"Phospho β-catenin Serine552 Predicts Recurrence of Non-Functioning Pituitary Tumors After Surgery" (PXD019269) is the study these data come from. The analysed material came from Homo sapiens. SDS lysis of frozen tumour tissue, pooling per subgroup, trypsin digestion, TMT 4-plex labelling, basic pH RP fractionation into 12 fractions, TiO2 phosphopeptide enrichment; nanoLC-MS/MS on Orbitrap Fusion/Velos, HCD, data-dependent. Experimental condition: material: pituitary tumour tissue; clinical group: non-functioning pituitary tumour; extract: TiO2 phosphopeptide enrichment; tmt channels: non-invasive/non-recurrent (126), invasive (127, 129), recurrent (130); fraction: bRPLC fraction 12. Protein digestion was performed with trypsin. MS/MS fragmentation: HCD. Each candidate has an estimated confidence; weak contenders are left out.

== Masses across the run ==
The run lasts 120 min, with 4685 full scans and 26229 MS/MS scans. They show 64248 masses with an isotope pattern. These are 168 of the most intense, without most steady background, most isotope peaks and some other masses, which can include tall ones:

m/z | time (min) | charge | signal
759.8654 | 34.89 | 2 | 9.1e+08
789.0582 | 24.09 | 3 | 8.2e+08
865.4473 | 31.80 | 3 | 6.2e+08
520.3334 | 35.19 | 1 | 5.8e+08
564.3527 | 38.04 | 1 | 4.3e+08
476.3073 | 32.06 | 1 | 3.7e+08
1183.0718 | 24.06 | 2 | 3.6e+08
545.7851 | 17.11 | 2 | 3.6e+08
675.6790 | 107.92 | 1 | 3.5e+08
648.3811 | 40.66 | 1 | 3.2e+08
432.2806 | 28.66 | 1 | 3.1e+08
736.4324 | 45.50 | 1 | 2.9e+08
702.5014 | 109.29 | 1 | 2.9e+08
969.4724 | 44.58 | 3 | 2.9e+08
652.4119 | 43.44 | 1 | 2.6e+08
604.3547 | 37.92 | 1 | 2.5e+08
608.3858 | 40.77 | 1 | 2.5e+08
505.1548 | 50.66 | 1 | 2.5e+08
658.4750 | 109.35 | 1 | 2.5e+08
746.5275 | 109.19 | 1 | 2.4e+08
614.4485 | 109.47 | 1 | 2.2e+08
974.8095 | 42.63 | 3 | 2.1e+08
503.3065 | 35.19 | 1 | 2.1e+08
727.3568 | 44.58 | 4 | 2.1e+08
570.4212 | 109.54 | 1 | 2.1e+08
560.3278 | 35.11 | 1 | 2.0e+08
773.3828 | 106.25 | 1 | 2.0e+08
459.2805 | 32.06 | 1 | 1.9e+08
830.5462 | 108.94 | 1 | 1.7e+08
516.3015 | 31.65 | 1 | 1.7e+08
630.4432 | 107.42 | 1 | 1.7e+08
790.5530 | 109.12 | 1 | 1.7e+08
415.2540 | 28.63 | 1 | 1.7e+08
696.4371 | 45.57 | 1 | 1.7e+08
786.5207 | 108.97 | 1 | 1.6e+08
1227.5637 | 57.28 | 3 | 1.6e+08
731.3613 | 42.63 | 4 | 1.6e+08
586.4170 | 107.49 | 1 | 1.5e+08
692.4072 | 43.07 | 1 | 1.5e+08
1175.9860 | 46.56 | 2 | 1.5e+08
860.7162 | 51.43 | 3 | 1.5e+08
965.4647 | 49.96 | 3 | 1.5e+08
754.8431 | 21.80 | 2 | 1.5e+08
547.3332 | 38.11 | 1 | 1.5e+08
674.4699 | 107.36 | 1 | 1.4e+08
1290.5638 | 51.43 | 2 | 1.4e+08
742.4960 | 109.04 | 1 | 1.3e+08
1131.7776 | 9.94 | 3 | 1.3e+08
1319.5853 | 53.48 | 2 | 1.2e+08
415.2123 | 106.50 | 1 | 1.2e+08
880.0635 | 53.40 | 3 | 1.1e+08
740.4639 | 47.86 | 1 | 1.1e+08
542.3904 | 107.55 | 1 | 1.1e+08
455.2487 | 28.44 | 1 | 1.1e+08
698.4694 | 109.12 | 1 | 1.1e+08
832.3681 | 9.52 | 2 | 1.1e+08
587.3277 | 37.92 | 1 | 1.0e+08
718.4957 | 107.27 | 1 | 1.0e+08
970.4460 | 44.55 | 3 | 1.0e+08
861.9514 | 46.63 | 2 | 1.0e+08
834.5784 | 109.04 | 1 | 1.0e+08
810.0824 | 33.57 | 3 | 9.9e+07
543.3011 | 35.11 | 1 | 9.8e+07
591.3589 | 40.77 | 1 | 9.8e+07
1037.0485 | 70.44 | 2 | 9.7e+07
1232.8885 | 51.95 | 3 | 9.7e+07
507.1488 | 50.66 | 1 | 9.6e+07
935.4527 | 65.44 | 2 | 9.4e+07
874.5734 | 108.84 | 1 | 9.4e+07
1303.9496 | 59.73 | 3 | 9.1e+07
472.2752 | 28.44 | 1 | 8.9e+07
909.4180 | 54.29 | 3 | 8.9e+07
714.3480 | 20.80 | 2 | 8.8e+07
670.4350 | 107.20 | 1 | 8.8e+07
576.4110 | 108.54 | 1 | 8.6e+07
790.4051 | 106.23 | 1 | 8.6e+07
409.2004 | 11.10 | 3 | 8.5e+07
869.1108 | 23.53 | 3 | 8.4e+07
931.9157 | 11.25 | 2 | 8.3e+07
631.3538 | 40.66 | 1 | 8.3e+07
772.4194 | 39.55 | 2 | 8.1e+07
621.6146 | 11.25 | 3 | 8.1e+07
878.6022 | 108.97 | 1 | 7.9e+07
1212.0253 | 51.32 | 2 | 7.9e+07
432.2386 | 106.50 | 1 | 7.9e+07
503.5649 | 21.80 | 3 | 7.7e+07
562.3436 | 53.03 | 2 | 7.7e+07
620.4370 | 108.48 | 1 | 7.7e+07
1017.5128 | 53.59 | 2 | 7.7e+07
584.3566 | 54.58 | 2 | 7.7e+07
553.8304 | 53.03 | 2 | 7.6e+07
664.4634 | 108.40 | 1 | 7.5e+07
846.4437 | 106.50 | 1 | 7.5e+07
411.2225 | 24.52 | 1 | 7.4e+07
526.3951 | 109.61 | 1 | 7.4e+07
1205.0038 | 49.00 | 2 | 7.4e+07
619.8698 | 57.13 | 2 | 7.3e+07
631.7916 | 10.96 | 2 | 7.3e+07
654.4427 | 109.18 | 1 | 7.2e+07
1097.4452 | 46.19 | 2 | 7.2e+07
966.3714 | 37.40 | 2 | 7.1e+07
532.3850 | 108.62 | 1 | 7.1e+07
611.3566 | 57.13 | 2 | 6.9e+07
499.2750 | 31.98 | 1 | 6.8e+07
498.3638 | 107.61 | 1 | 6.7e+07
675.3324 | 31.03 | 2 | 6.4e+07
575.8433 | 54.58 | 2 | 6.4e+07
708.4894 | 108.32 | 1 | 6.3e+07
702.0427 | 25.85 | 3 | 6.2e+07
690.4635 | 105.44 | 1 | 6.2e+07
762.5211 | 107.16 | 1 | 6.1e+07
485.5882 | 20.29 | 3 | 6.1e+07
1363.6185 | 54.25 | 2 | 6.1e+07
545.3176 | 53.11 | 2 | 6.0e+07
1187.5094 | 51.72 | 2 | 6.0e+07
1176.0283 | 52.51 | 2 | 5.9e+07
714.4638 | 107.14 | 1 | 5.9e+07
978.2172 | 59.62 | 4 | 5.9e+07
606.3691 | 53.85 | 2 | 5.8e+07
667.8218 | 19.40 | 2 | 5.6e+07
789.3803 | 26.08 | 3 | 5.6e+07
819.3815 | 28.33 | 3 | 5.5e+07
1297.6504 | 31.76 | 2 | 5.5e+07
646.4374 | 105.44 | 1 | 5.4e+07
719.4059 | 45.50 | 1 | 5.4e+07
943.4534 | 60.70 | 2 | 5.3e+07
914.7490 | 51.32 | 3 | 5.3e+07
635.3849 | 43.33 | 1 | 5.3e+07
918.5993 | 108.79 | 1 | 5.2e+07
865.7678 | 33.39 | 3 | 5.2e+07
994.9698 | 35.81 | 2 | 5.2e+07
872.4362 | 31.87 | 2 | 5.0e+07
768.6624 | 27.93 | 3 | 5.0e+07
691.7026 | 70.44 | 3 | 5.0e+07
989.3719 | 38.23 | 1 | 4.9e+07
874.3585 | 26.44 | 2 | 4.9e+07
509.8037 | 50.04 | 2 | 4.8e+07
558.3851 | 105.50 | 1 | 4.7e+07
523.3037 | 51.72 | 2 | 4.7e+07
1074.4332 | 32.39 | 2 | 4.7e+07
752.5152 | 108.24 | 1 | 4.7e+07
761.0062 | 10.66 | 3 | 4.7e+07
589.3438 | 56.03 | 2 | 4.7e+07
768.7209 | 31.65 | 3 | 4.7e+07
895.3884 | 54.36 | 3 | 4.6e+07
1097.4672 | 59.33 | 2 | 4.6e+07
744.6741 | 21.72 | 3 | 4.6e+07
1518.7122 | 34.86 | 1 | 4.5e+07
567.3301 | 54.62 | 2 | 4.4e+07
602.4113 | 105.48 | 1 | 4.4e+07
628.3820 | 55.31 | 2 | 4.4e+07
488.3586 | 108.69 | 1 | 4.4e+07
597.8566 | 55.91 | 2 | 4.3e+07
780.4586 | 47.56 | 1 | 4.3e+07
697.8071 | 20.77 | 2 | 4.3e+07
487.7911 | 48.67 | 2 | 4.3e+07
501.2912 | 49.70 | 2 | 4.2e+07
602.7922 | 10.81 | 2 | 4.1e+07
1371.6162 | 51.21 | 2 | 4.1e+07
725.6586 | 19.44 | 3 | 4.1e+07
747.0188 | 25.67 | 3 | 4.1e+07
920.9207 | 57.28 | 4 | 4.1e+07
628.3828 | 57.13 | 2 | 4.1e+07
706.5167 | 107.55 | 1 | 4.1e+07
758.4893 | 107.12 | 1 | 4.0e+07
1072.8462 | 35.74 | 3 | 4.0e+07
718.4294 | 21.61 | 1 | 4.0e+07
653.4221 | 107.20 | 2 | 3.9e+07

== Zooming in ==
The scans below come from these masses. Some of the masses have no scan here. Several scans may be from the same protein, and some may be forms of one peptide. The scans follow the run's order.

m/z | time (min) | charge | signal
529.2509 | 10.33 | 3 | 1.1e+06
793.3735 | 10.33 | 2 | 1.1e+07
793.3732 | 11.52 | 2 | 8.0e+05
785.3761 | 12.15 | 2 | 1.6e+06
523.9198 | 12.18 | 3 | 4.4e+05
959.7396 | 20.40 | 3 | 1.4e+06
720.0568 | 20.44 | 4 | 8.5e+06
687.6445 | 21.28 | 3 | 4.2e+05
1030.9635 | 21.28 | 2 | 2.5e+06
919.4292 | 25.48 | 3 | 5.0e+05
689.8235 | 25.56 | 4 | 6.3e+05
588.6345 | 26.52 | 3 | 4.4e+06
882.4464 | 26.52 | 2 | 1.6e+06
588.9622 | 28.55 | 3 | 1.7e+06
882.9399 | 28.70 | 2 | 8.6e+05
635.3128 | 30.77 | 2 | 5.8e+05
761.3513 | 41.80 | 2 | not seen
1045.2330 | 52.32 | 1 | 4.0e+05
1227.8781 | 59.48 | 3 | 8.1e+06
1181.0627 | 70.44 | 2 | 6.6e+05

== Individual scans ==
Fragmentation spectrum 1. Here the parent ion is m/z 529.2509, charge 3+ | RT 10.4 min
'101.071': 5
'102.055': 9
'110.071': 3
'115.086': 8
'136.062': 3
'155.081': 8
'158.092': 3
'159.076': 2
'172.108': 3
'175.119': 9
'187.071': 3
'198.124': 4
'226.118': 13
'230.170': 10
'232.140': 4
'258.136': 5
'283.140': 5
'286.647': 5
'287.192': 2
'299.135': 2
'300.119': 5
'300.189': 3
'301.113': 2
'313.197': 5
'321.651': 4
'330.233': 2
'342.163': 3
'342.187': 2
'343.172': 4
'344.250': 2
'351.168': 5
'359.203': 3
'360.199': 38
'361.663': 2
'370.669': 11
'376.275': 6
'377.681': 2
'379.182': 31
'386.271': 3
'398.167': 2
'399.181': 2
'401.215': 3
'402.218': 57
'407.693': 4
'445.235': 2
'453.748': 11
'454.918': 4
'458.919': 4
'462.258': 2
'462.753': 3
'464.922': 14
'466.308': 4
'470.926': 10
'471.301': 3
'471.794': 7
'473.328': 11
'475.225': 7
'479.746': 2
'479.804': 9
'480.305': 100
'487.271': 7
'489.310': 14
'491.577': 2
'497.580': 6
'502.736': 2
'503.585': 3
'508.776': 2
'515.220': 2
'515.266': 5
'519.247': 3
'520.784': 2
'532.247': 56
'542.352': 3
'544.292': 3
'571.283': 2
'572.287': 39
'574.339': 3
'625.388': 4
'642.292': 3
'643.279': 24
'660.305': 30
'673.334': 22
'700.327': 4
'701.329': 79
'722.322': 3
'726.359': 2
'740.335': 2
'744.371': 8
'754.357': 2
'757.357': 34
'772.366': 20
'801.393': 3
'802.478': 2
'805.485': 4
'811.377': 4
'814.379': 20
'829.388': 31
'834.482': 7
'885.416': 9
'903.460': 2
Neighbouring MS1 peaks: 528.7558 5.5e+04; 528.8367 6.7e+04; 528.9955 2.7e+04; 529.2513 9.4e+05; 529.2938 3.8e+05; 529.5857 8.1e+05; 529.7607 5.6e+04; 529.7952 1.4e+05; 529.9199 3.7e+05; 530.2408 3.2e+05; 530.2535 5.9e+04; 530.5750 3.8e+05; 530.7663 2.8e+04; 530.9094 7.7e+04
Peak identities: 701.329 b5+, 402.218 b2+, 532.247 y5+, 572.287 b4+, 360.199 y3+, 757.357 y7+, 379.182 y7++, 829.388 b7+, 660.305 y6+, 643.279 y6-NH3+, 673.334 a5+, 772.366 b6+, 814.379 y8+, 226.118 internal PQ, 370.669 y7-NH3++, 230.170 whole tag, 885.416 y9+, 175.119 y1+, 102.055 E immonium, 744.371 a6+, 155.081 internal GP, 487.271 a3+, 475.225 y4+, 283.140 internal GPQ, 515.266 b3+, 101.071 Q immonium, 300.119 internal P[Oxidation]GE, 232.140 y2+, 343.172 y3-NH3+, 321.651 y6-H2O++, 811.377 b7-H2O+, 407.693 y8++, 198.124 internal PQ-CO, 158.092 y1-NH3+, 642.292 y6-H2O+, 544.292 a4+, 187.071 internal GE, 801.393 a7+, 398.167 internal PQGD, 342.187 y3-H2O+, 515.220 y5-NH3+, 287.192 b1+, 399.181 y8-NH3++, 301.113 internal QGD, 159.076 internal GE-CO, 740.335 y7-NH3+, 754.357 b6-H2O+
Putative peptide: [TMT6plex]-GDP[Oxidation]GEAGPQGDQGR
Assignment confidence: 90%

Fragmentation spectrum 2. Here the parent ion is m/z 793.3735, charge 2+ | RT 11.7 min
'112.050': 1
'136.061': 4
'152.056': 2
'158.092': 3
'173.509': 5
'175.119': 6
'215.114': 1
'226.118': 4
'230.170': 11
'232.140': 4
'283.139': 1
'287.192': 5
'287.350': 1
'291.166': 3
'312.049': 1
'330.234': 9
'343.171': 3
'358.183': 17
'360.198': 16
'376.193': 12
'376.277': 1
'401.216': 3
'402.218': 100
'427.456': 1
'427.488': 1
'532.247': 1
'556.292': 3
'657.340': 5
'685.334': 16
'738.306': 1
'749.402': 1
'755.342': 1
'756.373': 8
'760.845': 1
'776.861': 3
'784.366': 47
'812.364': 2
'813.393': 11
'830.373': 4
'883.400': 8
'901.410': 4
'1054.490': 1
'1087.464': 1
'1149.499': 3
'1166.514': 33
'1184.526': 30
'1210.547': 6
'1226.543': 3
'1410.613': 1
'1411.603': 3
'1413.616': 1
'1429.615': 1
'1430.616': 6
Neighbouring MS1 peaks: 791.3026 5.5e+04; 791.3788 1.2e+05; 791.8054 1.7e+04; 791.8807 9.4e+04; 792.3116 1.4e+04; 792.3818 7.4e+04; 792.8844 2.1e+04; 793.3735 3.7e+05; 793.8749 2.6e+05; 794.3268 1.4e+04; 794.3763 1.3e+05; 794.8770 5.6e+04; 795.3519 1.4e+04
Same neutral mass as scan 1, in a different charge state. A modification may sit on another residue here, which would move the fragments between the two sites. Shared peaks include scan 1's b1+, b2+, y1+, y2+, y3+ and y5+.
Peak identities: 402.218 b2+, 784.366 parent-H2O++, 1166.514 y12-H2O+, 1184.526 y12+, 685.334 b5+, 360.198 y3+, 230.170 whole tag, 813.393 b7+, 883.400 y9-H2O+, 756.373 b6+, 175.119 y1+, 287.192 b1+, 657.340 a5+, 232.140 y2+, 830.373 y8+, 901.410 y9+, 1226.543 b11+, 343.171 y3-NH3+, 556.292 b4+, 158.092 y1-NH3+, 812.364 y8-H2O+, 532.247 y5+, 1087.464 y11+, 1054.490 b9+, 755.342 y7-H2O+, 215.114 y2-NH3+
Putative peptide: [TMT6plex]-GDPGEAGP[Oxidation]QGDQGR
Assignment confidence: 75%

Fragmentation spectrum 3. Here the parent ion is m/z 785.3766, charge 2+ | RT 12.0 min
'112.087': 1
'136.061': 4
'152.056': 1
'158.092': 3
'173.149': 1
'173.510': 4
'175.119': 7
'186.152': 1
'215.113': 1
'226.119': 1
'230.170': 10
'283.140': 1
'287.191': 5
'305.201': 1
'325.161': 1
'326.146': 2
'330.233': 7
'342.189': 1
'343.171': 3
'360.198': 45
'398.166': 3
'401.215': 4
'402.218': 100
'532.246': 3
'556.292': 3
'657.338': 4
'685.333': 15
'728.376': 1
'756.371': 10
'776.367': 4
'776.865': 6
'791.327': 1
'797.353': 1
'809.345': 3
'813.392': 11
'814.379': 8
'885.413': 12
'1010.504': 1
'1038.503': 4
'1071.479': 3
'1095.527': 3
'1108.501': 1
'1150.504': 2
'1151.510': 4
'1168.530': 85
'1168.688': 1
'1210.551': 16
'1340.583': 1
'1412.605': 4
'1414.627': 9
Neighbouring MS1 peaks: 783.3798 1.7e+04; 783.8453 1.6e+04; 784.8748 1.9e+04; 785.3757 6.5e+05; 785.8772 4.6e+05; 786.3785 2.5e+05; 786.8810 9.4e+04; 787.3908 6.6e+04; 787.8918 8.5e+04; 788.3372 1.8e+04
Compared with scan 1, the neutral mass is about 15.99 Da lighter. Shared peaks include that scan's b1+, b2+, y1+, y3+, y5+, y8+ and y9+. Moved by the same mass: scan 1's b4+ to 556.292, b5+ to 685.333, b6+ to 756.371, b7+ to 813.392.
Peak identities: 402.218 b2+, 1168.530 y12+, 360.198 y3+, 1210.551 b11+, 685.333 b5+, 885.413 y9+, 813.392 b7+, 756.371 b6+, 230.170 whole tag, 814.379 y8+, 175.119 y1+, 776.865 parent-NH3++, 287.191 b1+, 1151.510 y12-NH3+, 1038.503 b9+, 776.367 parent-H2O++, 657.338 a5+, 343.171 y3-NH3+, 1071.479 y11+, 532.246 y5+, 398.166 internal PQGD, 556.292 b4+, 1095.527 b10+, 158.092 y1-NH3+, 342.189 y3-H2O+, 728.376 a6+, 215.113 y2-NH3+, 283.140 internal GPQ, 797.353 y8-NH3+, 1010.504 a9+, 226.119 internal PQ, 112.087 R-NH3 immonium
Putative peptide: [TMT6plex]-GDPGEAGPQGDQGR
Assignment confidence: 99%

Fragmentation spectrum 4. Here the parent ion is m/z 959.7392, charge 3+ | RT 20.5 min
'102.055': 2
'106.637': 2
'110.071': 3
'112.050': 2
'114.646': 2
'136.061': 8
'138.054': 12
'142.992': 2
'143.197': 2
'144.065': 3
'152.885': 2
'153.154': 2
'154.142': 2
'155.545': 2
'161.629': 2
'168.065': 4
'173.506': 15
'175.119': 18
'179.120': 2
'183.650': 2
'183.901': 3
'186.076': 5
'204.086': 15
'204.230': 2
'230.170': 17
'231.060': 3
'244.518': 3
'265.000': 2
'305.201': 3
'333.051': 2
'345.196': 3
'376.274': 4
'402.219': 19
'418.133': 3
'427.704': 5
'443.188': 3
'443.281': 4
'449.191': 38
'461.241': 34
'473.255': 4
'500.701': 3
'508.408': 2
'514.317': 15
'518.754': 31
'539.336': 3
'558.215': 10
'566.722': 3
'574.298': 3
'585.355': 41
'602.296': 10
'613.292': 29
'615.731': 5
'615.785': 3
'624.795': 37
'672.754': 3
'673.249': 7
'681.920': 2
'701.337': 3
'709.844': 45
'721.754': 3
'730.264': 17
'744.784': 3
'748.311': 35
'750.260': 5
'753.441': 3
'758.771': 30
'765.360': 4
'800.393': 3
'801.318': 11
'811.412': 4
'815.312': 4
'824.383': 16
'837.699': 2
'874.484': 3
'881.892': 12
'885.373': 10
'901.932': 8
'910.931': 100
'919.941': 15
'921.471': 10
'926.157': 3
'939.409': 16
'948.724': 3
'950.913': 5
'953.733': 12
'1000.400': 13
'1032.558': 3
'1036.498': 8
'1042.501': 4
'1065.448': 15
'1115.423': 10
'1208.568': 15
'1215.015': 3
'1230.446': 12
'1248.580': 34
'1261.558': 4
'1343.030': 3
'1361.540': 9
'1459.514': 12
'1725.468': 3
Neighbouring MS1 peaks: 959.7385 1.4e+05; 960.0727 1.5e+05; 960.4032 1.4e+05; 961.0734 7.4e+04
Peak identities: 709.844 y10++, 449.191 y3+, 624.795 y8++, 748.311 b5+, 1248.580 y8+, 461.241 y5++, 518.754 y6++, 758.771 b12++, 402.219 b2+, 175.119 y1+, 230.170 whole tag, 730.264 b11++, 939.409 y14++, 824.383 y12++, 1065.448 y16++, 1000.400 b7+, 1230.446 b9+, 953.733 parent-H2O+++, 1459.514 b11+, 881.892 y13++, 558.215 b8++, 885.373 b6+, 1115.423 b8+, 921.471 y5+, 1036.498 y6+, 750.260 b12-NH3++, 615.731 b9++, 473.255 b3+, 815.312 b13++, 500.701 b7++, 1343.030 b20-H2O++, 800.393 internal PDDK[TMT6plex]D, 443.188 b6++, 231.060 internal DD, 672.754 b10++, 721.754 b11-NH3++, 110.071 H immonium, 615.785 y8-H2O++, 1215.015 b18++, 701.337 y10-NH3++
Putative peptide: [TMT6plex]-GDAC[Carbamidomethyl]DHDDDNDGIPDDK[TMT6plex]DNC[Carbamidomethyl]R
Assignment confidence: 99%

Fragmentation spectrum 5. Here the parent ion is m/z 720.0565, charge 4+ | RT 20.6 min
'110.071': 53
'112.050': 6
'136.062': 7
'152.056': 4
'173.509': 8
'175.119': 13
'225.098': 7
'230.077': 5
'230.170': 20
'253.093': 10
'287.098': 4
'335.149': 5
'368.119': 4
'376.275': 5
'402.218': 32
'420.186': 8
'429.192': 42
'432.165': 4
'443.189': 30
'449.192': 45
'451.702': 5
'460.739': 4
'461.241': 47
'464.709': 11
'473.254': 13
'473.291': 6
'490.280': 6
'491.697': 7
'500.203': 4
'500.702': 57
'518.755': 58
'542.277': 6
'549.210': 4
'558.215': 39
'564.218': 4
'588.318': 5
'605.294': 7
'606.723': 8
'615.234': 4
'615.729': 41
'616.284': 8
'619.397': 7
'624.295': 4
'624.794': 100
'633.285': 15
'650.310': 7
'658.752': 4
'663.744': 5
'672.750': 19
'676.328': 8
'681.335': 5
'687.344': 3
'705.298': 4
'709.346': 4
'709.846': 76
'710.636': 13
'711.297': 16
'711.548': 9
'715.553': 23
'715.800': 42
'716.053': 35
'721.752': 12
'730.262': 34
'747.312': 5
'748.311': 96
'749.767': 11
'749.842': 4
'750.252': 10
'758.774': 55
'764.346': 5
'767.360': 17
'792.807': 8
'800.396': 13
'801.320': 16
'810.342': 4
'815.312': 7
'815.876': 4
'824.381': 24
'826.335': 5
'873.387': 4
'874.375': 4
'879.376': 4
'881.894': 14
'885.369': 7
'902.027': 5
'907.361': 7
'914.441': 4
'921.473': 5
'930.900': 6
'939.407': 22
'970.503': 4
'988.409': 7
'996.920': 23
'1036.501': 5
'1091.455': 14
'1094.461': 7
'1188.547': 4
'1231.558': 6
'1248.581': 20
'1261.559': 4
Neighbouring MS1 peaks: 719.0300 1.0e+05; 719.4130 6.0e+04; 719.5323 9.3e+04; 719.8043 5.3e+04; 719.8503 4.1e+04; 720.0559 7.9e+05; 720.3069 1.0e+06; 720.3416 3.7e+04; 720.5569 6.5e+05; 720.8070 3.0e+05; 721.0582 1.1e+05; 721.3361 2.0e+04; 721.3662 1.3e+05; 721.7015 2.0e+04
Same neutral mass as scan 4, in a different charge state and at about the same time. The peaks in common include that scan's y6+, y6++, y8+, y8++, y10++, y12++, y13++ and y14++.
Peak identities: 624.794 y8++, 748.311 b5+, 709.846 y10++, 518.755 y6++, 500.702 b7++, 758.774 b12++, 110.071 H immonium, 461.241 y5++, 449.192 y3+, 715.800 parent-NH3++++, 615.729 b9++, 558.215 b8++, 716.053 parent-NH3++++ iso1, 730.262 b11++, 402.218 b2+, 443.189 b6++, 824.381 y12++, 996.920 y15++, 715.553 parent-H2O++++, 939.407 y14++, 230.170 whole tag, 1248.581 y8+, 672.750 b10++, 767.360 y11++, 633.285 b4+, 881.894 y13++, 175.119 y1+, 800.396 internal PDDK[TMT6plex]D, 710.636 y16+++, 473.254 b3+, 721.752 b11-NH3++, 749.767 b12-H2O++, 253.093 internal DH, 606.723 b9-H2O++, 616.284 y8-NH3++, 815.312 b13++, 885.369 b6+, 491.697 b7-H2O++, 988.409 y15-NH3++, 605.294 a4+, 225.098 y3++, 930.900 y14-NH3++, 1231.558 y8-NH3+, 473.291 internal DK[TMT6plex], 588.318 internal DDK[TMT6plex], 681.335 y9++, 335.149 y2+, 1036.501 y6+, 921.473 y5+, 663.744 b10-H2O++, 230.077 internal DN, 549.210 b8-H2O++, 873.387 y13-NH3++, 432.165 y3-NH3+, 914.441 internal PDDK[TMT6plex]DN, 368.119 internal DHD, 810.342 b18+++, 564.218 y4+, 287.098 internal NDG
Putative peptide: [TMT6plex]-GDAC[Carbamidomethyl]DHDDDNDGIPDDK[TMT6plex]DNC[Carbamidomethyl]R
Assignment confidence: 99%

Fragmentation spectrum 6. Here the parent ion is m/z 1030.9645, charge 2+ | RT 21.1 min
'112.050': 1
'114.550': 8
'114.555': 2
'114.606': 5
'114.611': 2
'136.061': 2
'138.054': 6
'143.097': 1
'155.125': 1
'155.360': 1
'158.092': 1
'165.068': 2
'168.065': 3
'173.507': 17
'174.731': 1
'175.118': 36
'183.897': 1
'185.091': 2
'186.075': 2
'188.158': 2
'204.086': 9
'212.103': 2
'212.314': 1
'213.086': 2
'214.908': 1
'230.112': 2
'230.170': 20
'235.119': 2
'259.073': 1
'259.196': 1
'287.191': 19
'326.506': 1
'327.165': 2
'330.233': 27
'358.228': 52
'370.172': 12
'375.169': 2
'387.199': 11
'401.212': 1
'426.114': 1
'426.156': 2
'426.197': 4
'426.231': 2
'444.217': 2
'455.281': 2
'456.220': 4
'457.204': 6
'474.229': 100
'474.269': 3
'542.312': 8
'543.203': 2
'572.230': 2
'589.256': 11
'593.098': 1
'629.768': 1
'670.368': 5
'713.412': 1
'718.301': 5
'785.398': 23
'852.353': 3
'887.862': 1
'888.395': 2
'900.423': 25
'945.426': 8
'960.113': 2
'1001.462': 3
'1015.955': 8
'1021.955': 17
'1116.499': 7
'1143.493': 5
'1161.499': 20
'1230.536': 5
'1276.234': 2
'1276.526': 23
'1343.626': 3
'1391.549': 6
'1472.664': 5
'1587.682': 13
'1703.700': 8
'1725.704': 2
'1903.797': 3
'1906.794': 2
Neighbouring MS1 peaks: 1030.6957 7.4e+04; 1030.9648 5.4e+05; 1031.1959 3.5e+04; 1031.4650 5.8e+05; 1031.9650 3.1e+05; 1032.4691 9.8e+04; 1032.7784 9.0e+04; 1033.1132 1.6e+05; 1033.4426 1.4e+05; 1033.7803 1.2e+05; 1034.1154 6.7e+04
Peak identities: 474.229 y4+, 358.228 b2+, 175.118 y1+, 330.233 a2+, 900.423 b7+, 785.398 b6+, 1276.526 y12+, 1161.499 y11+, 230.170 whole tag, 287.191 b1+, 1021.955 parent-H2O++, 1587.682 b14+, 370.172 y3-NH3+, 589.256 y5+, 387.199 y3+, 945.426 y9+, 1703.700 y16+, 542.312 b4+, 1116.499 b9+, 457.204 y4-NH3+, 1391.549 y13+, 1472.664 b13+, 718.301 y6+, 1143.493 y11-H2O+, 1230.536 b11+, 670.368 b5+, 456.220 y4-H2O+, 852.353 y16++, 1343.626 b12+, 185.091 internal PS, 455.281 b3+, 572.230 y5-NH3+, 543.203 internal PSQDD, 213.086 internal PD, 888.395 y8+, 259.196 a1+, 887.862 y17++, 158.092 y1-NH3+
Putative peptide: [TMT6plex]-GAPSQDDESGGIEDSPDR
Assignment confidence: 99%

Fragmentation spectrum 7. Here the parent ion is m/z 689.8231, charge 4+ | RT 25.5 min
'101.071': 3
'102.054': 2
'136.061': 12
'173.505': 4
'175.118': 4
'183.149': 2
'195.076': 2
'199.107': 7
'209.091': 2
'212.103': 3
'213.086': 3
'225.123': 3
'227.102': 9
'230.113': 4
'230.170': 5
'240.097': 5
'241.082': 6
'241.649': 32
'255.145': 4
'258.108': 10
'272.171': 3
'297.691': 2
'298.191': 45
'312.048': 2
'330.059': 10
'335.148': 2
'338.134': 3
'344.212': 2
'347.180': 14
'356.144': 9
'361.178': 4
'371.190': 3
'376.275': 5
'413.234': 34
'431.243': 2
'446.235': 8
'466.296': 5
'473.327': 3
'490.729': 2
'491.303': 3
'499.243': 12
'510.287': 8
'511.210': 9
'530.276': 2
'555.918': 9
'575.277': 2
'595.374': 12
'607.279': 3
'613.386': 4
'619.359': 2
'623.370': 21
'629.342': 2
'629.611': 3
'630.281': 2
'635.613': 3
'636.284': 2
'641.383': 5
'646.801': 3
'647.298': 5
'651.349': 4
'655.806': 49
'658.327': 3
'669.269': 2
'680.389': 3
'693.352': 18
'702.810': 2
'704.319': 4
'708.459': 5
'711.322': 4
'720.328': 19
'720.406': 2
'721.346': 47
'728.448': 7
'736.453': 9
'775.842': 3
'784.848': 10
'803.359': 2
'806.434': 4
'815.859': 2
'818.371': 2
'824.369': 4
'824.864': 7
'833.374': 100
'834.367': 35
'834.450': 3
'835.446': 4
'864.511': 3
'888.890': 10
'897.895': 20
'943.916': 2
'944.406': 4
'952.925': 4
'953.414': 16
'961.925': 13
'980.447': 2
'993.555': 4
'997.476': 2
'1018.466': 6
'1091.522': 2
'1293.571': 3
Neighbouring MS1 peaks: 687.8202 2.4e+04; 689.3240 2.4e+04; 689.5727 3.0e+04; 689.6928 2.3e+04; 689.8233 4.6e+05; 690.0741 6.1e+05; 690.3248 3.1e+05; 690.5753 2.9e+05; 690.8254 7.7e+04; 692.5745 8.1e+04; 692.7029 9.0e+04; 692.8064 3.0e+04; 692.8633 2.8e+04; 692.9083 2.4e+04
Peak identities: 833.374 y14++, 655.806 y11++, 721.346 b5+, 413.234 b3-H3PO4+, 623.370 b5-H3PO4+, 897.895 y15++, 720.328 y12++, 693.352 a5+, 953.414 y16-NH3++, 961.925 y16++, 499.243 y8++, 784.848 y13++, 258.108 internal QE, 888.890 y15-H2O++, 511.210 b3+, 227.102 internal EP, 356.144 internal EPE, 555.918 y14+++, 736.453 b6-H3PO4+, 446.235 y4+, 510.287 b4-H3PO4+, 824.864 y14-NH3++, 199.107 internal EP-CO, 1018.466 y17++, 240.097 internal QE-H2O, 647.298 y11-NH3++, 230.170 whole tag, 711.322 y12-H2O++, 175.118 y1+, 230.113 internal QE-CO, 952.925 y16-H2O++, 824.369 y14-H2O++, 993.555 b8-H3PO4+, 255.145 y2-NH3+, 704.319 y6+, 864.511 b7-H3PO4+, 272.171 y2+, 1293.571 y11-NH3+, 371.190 internal IQE, 775.842 y13-H2O++, 101.071 Q immonium, 607.279 y10++, 646.801 y11-H2O++, 338.134 internal EPE-H2O, 997.476 y8+, 575.277 y5+, 1091.522 b8+, 102.054 E immonium, 344.212 b2+, 980.447 y8-NH3+, 669.269 internal PEEPSE, 490.729 y8-NH3++, 209.091 internal EP-H2O
Putative peptide: [TMT6plex]-GGS[Phospho]PIIQEPEEPSEHREESSPR
Assignment confidence: 99%

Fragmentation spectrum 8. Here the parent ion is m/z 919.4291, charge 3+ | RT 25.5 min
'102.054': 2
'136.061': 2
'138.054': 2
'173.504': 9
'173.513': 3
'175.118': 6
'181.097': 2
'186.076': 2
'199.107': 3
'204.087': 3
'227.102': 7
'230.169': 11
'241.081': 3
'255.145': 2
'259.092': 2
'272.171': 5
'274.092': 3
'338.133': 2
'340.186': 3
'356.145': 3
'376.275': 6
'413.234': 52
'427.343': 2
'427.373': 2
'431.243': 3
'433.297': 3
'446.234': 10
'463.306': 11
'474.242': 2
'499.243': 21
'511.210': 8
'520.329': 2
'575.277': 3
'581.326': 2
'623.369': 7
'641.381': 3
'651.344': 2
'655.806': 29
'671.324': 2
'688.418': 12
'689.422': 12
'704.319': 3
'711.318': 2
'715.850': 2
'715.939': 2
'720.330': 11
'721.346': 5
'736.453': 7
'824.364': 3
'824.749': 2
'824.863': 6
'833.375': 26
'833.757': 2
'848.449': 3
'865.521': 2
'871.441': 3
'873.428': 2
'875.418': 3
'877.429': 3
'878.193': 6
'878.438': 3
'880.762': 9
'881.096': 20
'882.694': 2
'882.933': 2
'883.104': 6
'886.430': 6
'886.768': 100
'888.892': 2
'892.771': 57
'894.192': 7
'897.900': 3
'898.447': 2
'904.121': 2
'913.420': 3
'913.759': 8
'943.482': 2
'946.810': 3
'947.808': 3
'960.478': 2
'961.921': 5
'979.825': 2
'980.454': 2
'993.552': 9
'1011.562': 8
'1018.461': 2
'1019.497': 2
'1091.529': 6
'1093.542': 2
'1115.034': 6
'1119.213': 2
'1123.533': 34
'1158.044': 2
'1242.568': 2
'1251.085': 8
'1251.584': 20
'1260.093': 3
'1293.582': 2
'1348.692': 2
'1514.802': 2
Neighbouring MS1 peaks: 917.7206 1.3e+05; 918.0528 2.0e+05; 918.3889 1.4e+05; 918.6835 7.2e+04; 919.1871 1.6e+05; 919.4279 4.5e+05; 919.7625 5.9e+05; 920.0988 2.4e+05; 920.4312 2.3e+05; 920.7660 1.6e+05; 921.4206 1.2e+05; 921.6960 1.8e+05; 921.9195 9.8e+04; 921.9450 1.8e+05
The same neutral mass as scan 7, at another charge and at about the same time. The peaks in common include that scan's y6+, y8++, y11++, y12++, y14++, y15++, y16++ and y17++.
Peak identities: 886.768 parent-H3PO4+++, 413.234 b3-H3PO4+, 1123.533 y19++, 655.806 y11++, 833.375 y14++, 499.243 y8++, 230.169 whole tag, 720.330 y12++, 446.234 y4+, 993.552 b8-H3PO4+, 913.759 parent-NH3+++, 511.210 b3+, 227.102 internal EP, 623.369 b5-H3PO4+, 736.453 b6-H3PO4+, 175.118 y1+, 1091.529 b8+, 824.863 y14-NH3++, 272.171 y2+, 721.346 b5+, 961.921 y16++, 913.420 parent-H2O+++, 199.107 internal EP-CO, 575.277 y5+, 356.145 internal EPE, 897.900 y15++, 704.319 y6+, 241.081 internal EE-H2O, 824.364 y14-H2O++, 711.318 y12-H2O++, 1018.461 y17++, 1158.044 y20-H3PO4++, 888.892 y15-H2O++, 980.454 y8-NH3+, 102.054 E immonium, 1293.582 y11-NH3+, 259.092 internal EE, 1348.692 b11-H3PO4+, 255.145 y2-NH3+, 338.133 internal EPE-H2O, 581.326 internal PIIQE
Putative peptide: [TMT6plex]-GGS[Phospho]PIIQEPEEPSEHREESSPR
Assignment confidence: 99%

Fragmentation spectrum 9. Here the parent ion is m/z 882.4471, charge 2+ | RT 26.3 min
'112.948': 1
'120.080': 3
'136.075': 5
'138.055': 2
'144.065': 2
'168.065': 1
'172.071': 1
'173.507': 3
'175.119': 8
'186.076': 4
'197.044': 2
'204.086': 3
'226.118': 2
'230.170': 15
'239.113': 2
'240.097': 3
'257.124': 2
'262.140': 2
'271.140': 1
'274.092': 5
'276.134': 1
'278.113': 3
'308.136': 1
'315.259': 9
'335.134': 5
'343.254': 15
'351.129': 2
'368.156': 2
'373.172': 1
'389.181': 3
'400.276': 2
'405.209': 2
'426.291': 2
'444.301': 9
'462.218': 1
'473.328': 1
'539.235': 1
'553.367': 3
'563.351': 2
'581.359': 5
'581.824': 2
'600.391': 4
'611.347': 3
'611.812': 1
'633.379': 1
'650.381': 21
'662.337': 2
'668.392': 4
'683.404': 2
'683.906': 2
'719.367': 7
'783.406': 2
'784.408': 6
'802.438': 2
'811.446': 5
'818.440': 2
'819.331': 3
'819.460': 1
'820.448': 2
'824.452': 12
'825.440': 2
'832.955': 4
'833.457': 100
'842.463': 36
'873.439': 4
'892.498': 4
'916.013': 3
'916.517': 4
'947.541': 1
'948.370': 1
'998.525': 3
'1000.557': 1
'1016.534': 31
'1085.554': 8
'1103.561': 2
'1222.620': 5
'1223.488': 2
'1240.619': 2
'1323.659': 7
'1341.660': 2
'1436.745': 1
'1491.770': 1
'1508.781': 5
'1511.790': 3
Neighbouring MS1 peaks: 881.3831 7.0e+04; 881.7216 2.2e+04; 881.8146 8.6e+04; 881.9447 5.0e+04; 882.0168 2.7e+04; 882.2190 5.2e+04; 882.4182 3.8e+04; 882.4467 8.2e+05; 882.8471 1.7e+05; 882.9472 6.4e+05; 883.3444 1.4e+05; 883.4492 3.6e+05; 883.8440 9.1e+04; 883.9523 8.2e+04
Peak identities: 833.457 parent-H3PO4++, 1016.534 y9+, 650.381 b4-H3PO4+, 343.254 b1+, 230.170 whole tag, 444.301 b2+, 315.259 a1+, 175.119 y1+, 1085.554 y10-H3PO4+, 1323.659 y12-H3PO4+, 719.367 y6+, 1222.620 y11-H3PO4+, 581.359 b3+, 873.439 parent-H2O++, 998.525 y9-H2O+, 553.367 a3+, 239.113 internal TH, 662.337 y12-H3PO4++, 581.824 b9-H3PO4++, 818.440 y7+, 426.291 b2-H2O+, 405.209 y3+, 563.351 b3-H2O+, 611.812 y11-H3PO4++, 947.541 b7-H3PO4+
Putative peptide: [TMT6plex]-ITHS[Phospho]PTVSQVTER
Assignment confidence: 98%

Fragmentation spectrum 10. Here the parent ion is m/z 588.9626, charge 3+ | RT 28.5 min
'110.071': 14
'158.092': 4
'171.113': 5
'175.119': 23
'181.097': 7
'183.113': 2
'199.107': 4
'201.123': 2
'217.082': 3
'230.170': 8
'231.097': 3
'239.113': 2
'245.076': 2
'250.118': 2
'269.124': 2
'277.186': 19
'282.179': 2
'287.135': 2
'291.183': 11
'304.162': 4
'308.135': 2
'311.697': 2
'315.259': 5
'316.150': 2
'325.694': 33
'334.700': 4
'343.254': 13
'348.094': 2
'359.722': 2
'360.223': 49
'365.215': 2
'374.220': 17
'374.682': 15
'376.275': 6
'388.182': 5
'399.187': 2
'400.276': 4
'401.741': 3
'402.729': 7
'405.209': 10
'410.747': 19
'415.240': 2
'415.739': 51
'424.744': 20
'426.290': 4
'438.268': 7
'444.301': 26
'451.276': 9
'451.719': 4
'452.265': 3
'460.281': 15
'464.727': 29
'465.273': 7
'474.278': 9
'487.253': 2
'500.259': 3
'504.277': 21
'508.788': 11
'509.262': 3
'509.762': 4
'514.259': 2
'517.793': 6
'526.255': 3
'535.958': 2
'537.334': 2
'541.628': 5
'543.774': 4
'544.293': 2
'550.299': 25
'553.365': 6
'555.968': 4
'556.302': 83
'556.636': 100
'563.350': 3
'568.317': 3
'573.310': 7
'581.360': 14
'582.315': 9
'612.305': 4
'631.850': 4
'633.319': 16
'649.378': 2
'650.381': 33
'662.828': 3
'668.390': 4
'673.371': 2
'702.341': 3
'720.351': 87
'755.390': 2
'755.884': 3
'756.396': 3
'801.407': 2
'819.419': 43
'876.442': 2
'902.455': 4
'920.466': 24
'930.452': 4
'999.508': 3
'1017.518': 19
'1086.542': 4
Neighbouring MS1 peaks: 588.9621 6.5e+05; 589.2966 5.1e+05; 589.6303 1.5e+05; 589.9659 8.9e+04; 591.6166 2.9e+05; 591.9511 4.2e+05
Relative to scan 9, the neutral mass is about 0.99 Da heavier. The peaks in common include scan 9's b1+, b2+, b3+, y1+ and y3+. Moved by the same mass: scan 9's y6+ to 720.351, y7+ to 819.419.
Peak identities: 556.636 parent-H3PO4+++ iso1, 720.351 y6+, 556.302 parent-H3PO4+++, 819.419 y7+, 325.694 b4-H2O++, 650.381 b4-H2O+, 464.727 b6-H2O++, 444.301 b2+, 175.119 y1+, 504.277 y4+, 424.744 b6-H3PO4++, 374.220 b5-H2O++, 633.319 y5+, 110.071 H immonium, 581.360 b3+, 343.254 b1+, 291.183 b3++, 405.209 y3+, 582.315 b9-H3PO4++, 474.278 b7-H3PO4++, 230.170 whole tag, 553.365 a3+, 517.793 b8-H3PO4++, 315.259 a1+, 388.182 y3-NH3+, 334.700 b4++, 1086.542 y10-H3PO4+, 426.290 b2-H2O+, 668.390 b4+, 543.774 y10-H3PO4++, 631.850 b10-H3PO4++, 902.455 y8-H3PO4+, 304.162 y2+, 612.305 y11-H3PO4++, 158.092 y1-NH3+, 231.097 internal TE, 702.341 y6-H2O+, 563.350 b3-H2O+, 217.082 internal SQ[Deamidated], 999.508 y9-H3PO4+, 500.259 y9-H3PO4++, 662.828 y12-H3PO4++, 316.150 internal VSQ[Deamidated], 239.113 internal TH, 801.407 y7-H2O+, 201.123 internal VT, 282.179 b3-H2O++, 183.113 internal VT-H2O, 487.253 y4-NH3+, 287.135 y2-NH3+, 514.259 b7-H2O++
Putative peptide: [TMT6plex]-ITHSPT[Phospho]VSQ[Deamidated]VTER
Assignment confidence: 90%

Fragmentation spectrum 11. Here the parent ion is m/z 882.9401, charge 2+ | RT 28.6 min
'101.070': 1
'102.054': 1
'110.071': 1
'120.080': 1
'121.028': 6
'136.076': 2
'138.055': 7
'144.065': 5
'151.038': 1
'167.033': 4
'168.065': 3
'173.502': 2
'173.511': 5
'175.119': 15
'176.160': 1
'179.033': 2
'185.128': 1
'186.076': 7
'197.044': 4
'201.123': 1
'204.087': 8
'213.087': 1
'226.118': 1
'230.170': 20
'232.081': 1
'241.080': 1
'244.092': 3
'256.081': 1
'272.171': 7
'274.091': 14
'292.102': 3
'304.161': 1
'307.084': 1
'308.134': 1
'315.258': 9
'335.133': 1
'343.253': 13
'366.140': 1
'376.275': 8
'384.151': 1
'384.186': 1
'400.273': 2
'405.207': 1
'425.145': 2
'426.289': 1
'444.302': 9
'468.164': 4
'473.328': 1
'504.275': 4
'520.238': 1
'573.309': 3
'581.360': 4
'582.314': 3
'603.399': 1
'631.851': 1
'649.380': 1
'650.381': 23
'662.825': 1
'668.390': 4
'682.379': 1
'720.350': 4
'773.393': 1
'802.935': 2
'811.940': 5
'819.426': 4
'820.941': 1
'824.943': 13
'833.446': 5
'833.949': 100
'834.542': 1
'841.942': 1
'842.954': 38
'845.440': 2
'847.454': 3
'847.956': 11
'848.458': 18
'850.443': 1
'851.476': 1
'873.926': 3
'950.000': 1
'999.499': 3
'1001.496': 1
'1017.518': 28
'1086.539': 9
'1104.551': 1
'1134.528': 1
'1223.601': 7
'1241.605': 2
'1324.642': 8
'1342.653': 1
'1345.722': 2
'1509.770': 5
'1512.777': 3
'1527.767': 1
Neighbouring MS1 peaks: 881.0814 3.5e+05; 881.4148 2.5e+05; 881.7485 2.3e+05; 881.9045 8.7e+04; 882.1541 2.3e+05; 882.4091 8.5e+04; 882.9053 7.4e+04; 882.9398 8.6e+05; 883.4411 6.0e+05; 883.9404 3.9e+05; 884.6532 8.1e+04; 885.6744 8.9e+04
Same neutral mass as scan 10, at another charge and at about the same time. Recurring here: that scan's b3+, b4+, y1+, y2+, y3+, y4+, y6+ and y7+.
Peak identities: 833.949 parent-H3PO4++, 650.381 b4-H2O+, 230.170 whole tag, 175.119 y1+, 343.253 b1+, 1086.539 y10-H3PO4+, 444.302 b2+, 315.258 a1+, 1324.642 y12-H3PO4+, 1223.601 y11-H3PO4+, 720.350 y6+, 504.275 y4+, 819.426 y7+, 668.390 b4+, 581.360 b3+, 999.499 y9-H3PO4+, 873.926 parent-H2O++, 582.314 b9-H3PO4++, 631.851 b10-H3PO4++, 426.289 b2-H2O+, 102.054 E immonium, 682.379 b11-H3PO4++, 405.207 y3+, 201.123 internal VT, 110.071 H immonium, 304.161 y2+, 1342.653 b10-H2O+, 662.825 y12-H3PO4++
Putative peptide: [TMT6plex]-ITHSPT[Phospho]VSQ[Deamidated]VTER
Assignment confidence: 70%

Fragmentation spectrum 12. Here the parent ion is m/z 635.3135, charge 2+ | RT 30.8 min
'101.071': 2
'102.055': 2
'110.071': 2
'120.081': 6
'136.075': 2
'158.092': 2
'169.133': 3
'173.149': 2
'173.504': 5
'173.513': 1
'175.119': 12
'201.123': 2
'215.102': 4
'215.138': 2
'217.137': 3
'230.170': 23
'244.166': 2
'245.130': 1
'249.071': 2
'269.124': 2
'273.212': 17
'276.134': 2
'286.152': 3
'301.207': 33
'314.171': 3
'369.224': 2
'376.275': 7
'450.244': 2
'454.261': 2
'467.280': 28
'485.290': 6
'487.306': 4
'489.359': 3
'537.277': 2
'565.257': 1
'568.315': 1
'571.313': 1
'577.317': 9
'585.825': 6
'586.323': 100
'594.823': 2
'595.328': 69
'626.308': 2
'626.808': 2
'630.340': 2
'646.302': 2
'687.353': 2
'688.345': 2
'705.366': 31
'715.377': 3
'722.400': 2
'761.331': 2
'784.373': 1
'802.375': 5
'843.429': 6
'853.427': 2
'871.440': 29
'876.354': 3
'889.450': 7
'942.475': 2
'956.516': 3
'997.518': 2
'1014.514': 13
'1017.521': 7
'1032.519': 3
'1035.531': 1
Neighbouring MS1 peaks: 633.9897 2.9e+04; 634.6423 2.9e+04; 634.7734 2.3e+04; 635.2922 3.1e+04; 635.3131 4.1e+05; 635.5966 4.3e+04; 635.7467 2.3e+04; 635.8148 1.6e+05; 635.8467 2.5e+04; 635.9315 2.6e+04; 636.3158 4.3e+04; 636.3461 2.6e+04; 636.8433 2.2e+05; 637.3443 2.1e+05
Peak identities: 586.323 parent-H3PO4++, 301.207 b1+, 705.366 y6+, 871.440 y8-H3PO4+, 467.280 b3-H3PO4+, 230.170 whole tag, 273.212 a1+, 175.119 y1+, 120.081 F immonium, 802.375 b6-H2O+, 286.152 y2-NH3+, 626.808 parent-H2O++ iso1, 537.277 y4+, 722.400 b6-H3PO4+, 626.308 parent-H2O++, 101.071 Q immonium, 688.345 y6-NH3+, 276.134 internal FQ, 158.092 y1-NH3+, 687.353 y6-H2O+, 450.244 y3+, 565.257 b3+
Putative peptide: [TMT6plex]-APS[Phospho]PASFQR
Assignment confidence: 99%

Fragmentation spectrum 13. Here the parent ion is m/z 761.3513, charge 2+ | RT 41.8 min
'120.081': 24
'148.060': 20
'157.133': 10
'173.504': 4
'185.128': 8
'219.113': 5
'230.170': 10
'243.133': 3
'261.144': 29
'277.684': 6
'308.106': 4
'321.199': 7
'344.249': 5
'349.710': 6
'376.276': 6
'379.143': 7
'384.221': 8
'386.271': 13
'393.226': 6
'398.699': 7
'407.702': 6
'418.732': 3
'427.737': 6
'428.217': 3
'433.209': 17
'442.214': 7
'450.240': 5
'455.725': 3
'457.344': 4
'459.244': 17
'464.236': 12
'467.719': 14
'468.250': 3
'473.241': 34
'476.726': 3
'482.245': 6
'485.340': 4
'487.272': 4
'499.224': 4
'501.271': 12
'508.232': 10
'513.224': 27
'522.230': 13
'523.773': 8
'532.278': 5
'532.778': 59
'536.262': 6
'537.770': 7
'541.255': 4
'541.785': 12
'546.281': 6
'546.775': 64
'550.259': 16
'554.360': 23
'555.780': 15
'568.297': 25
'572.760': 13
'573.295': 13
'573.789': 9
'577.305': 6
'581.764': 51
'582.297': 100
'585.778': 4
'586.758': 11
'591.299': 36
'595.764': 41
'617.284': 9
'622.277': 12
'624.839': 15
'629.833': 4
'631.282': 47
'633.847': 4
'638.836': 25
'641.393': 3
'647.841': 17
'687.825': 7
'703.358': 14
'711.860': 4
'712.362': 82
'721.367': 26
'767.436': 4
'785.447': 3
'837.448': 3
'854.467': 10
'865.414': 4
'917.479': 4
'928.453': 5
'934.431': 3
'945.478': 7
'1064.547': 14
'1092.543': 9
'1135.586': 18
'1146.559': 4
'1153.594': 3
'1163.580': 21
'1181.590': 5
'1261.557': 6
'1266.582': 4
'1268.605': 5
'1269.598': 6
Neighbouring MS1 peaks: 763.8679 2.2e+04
Peak identities: 582.297 b9-H3PO4++, 712.362 parent-H3PO4++, 546.775 b8-H3PO4++, 631.282 b9++, 595.764 b8++, 473.241 b7-H3PO4++, 261.144 y2+, 513.224 b7-H2O++, 638.836 b10-H3PO4++, 120.081 F immonium, 554.360 b3-H3PO4+, 1163.580 b9-H3PO4+, 148.060 y1+, 433.209 b6-H2O++, 522.230 b7++, 386.271 b1+, 622.277 b9-H2O++, 586.758 b8-H2O++, 157.133 internal AL-CO, 230.170 whole tag, 1092.543 b8-H3PO4+, 185.128 internal AL, 945.478 b7-H3PO4+, 398.699 b5++, 687.825 b10++, 379.143 internal C[Carbamidomethyl]FA, 442.214 b6++, 349.710 b5-H3PO4++, 393.226 b6-H3PO4++, 1261.557 b9+, 219.113 internal FA, 485.340 b2+, 865.414 b6-H2O+, 457.344 a2+, 308.106 internal C[Carbamidomethyl]F, 243.133 y2-H2O+, 641.393 b4-H3PO4+, 785.447 b6-H3PO4+
Putative peptide: [TMT6plex]-RVS[Phospho]SGSC[Carbamidomethyl]FALE
Assignment confidence: 95%
Not ruled out: [TMT6plex]-RVSS[Phospho]GSC[Carbamidomethyl]FALE [5%]
Positional isomers that this scan does not fully resolve.

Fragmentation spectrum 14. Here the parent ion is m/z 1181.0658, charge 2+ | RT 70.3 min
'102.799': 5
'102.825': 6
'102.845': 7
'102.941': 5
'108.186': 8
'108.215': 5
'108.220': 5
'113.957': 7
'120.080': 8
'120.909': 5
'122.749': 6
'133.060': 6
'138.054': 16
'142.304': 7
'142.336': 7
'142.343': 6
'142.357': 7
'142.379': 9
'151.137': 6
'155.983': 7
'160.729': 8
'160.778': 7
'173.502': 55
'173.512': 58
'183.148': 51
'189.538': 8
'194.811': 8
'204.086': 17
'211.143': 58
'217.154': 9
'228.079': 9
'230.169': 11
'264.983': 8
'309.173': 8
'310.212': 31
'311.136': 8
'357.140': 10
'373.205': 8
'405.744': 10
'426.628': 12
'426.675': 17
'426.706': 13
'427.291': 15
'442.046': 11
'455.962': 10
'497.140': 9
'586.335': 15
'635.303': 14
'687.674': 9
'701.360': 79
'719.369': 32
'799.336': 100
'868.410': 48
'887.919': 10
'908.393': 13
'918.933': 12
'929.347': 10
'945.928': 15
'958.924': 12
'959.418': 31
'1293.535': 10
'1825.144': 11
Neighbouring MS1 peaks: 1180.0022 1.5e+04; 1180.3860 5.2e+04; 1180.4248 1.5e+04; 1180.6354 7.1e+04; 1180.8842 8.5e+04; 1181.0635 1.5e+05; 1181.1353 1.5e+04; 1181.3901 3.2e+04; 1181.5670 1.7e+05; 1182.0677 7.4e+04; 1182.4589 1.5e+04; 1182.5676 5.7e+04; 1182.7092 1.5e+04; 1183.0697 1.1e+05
Peak identities: 701.360 b4-H2O+, 868.410 b14-H3PO4++, 719.369 b4+, 959.418 b15-NH3++, 310.212 internal PIV, 427.291 y4+, 586.335 b3-H2O+, 908.393 b14-H2O++, 958.924 b15-H2O++, 918.933 b15-H3PO4++, 230.169 whole tag, 217.154 y2+, 120.080 F immonium, 373.205 internal VSSV
Putative peptide: [TMT6plex]-RMSDPESVSSVFS[Phospho]DTPIVV
Assignment confidence: 25%
Not ruled out: [TMT6plex]-RMS[Phospho]DPESVSSVFSDTPIVV [10%]; [TMT6plex]-RMSDPESVSS[Phospho]VFSDTPIVV [10%]; [TMT6plex]-RMSDPESVS[Phospho]SVFSDTPIVV [5%]
Positional isomers that this scan does not fully resolve.

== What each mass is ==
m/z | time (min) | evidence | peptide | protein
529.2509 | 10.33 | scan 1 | [TMT6plex]-GDP[Oxidation]GEAGPQGDQGR | COL6A1
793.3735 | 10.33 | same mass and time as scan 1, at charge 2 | [TMT6plex]-GDP[Oxidation]GEAGPQGDQGR | COL6A1
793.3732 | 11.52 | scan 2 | [TMT6plex]-GDPGEAGP[Oxidation]QGDQGR (uncertain) | COL6A1, if the peptide is right
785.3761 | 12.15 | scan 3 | [TMT6plex]-GDPGEAGPQGDQGR | COL6A1
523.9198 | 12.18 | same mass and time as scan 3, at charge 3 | [TMT6plex]-GDPGEAGPQGDQGR | COL6A1
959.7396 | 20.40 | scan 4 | [TMT6plex]-GDAC[Carbamidomethyl]DHDDDNDGIPDDK[TMT6plex]DNC[Carbamidomethyl]R | THBS1
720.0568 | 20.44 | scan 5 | [TMT6plex]-GDAC[Carbamidomethyl]DHDDDNDGIPDDK[TMT6plex]DNC[Carbamidomethyl]R | THBS1
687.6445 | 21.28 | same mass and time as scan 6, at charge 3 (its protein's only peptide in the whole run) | [TMT6plex]-GAPSQDDESGGIEDSPDR | EPB41L1 (rests on one peptide)
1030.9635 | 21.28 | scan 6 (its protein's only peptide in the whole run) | [TMT6plex]-GAPSQDDESGGIEDSPDR | EPB41L1 (rests on one peptide)
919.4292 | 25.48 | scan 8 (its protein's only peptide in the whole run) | [TMT6plex]-GGS[Phospho]PIIQEPEEPSEHREESSPR | ANK2 (rests on one peptide)
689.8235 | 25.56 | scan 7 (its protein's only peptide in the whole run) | [TMT6plex]-GGS[Phospho]PIIQEPEEPSEHREESSPR | ANK2 (rests on one peptide)
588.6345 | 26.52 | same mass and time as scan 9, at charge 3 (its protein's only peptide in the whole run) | [TMT6plex]-ITHS[Phospho]PTVSQVTER | ANK1 (rests on one peptide)
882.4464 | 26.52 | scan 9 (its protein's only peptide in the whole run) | [TMT6plex]-ITHS[Phospho]PTVSQVTER | ANK1 (rests on one peptide)
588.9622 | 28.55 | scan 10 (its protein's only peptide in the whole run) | [TMT6plex]-ITHSPT[Phospho]VSQ[Deamidated]VTER | ANK1 (rests on one peptide)
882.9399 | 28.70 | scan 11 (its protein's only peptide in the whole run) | [TMT6plex]-ITHSPT[Phospho]VSQ[Deamidated]VTER (uncertain) | ANK1, if the peptide is right (rests on one peptide)
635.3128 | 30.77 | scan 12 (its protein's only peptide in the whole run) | [TMT6plex]-APS[Phospho]PASFQR | ARID1B (rests on one peptide)
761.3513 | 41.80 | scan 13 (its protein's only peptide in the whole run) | [TMT6plex]-RVS[Phospho]SGSC[Carbamidomethyl]FALE (site uncertain) | MTCH1 (rests on one peptide)
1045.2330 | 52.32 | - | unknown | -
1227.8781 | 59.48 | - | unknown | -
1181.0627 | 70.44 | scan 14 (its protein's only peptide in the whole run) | [TMT6plex]-RMSDPESVSSVFS[Phospho]DTPIVV (only a guess) | AMIGO1, if the peptide is right (rests on one peptide)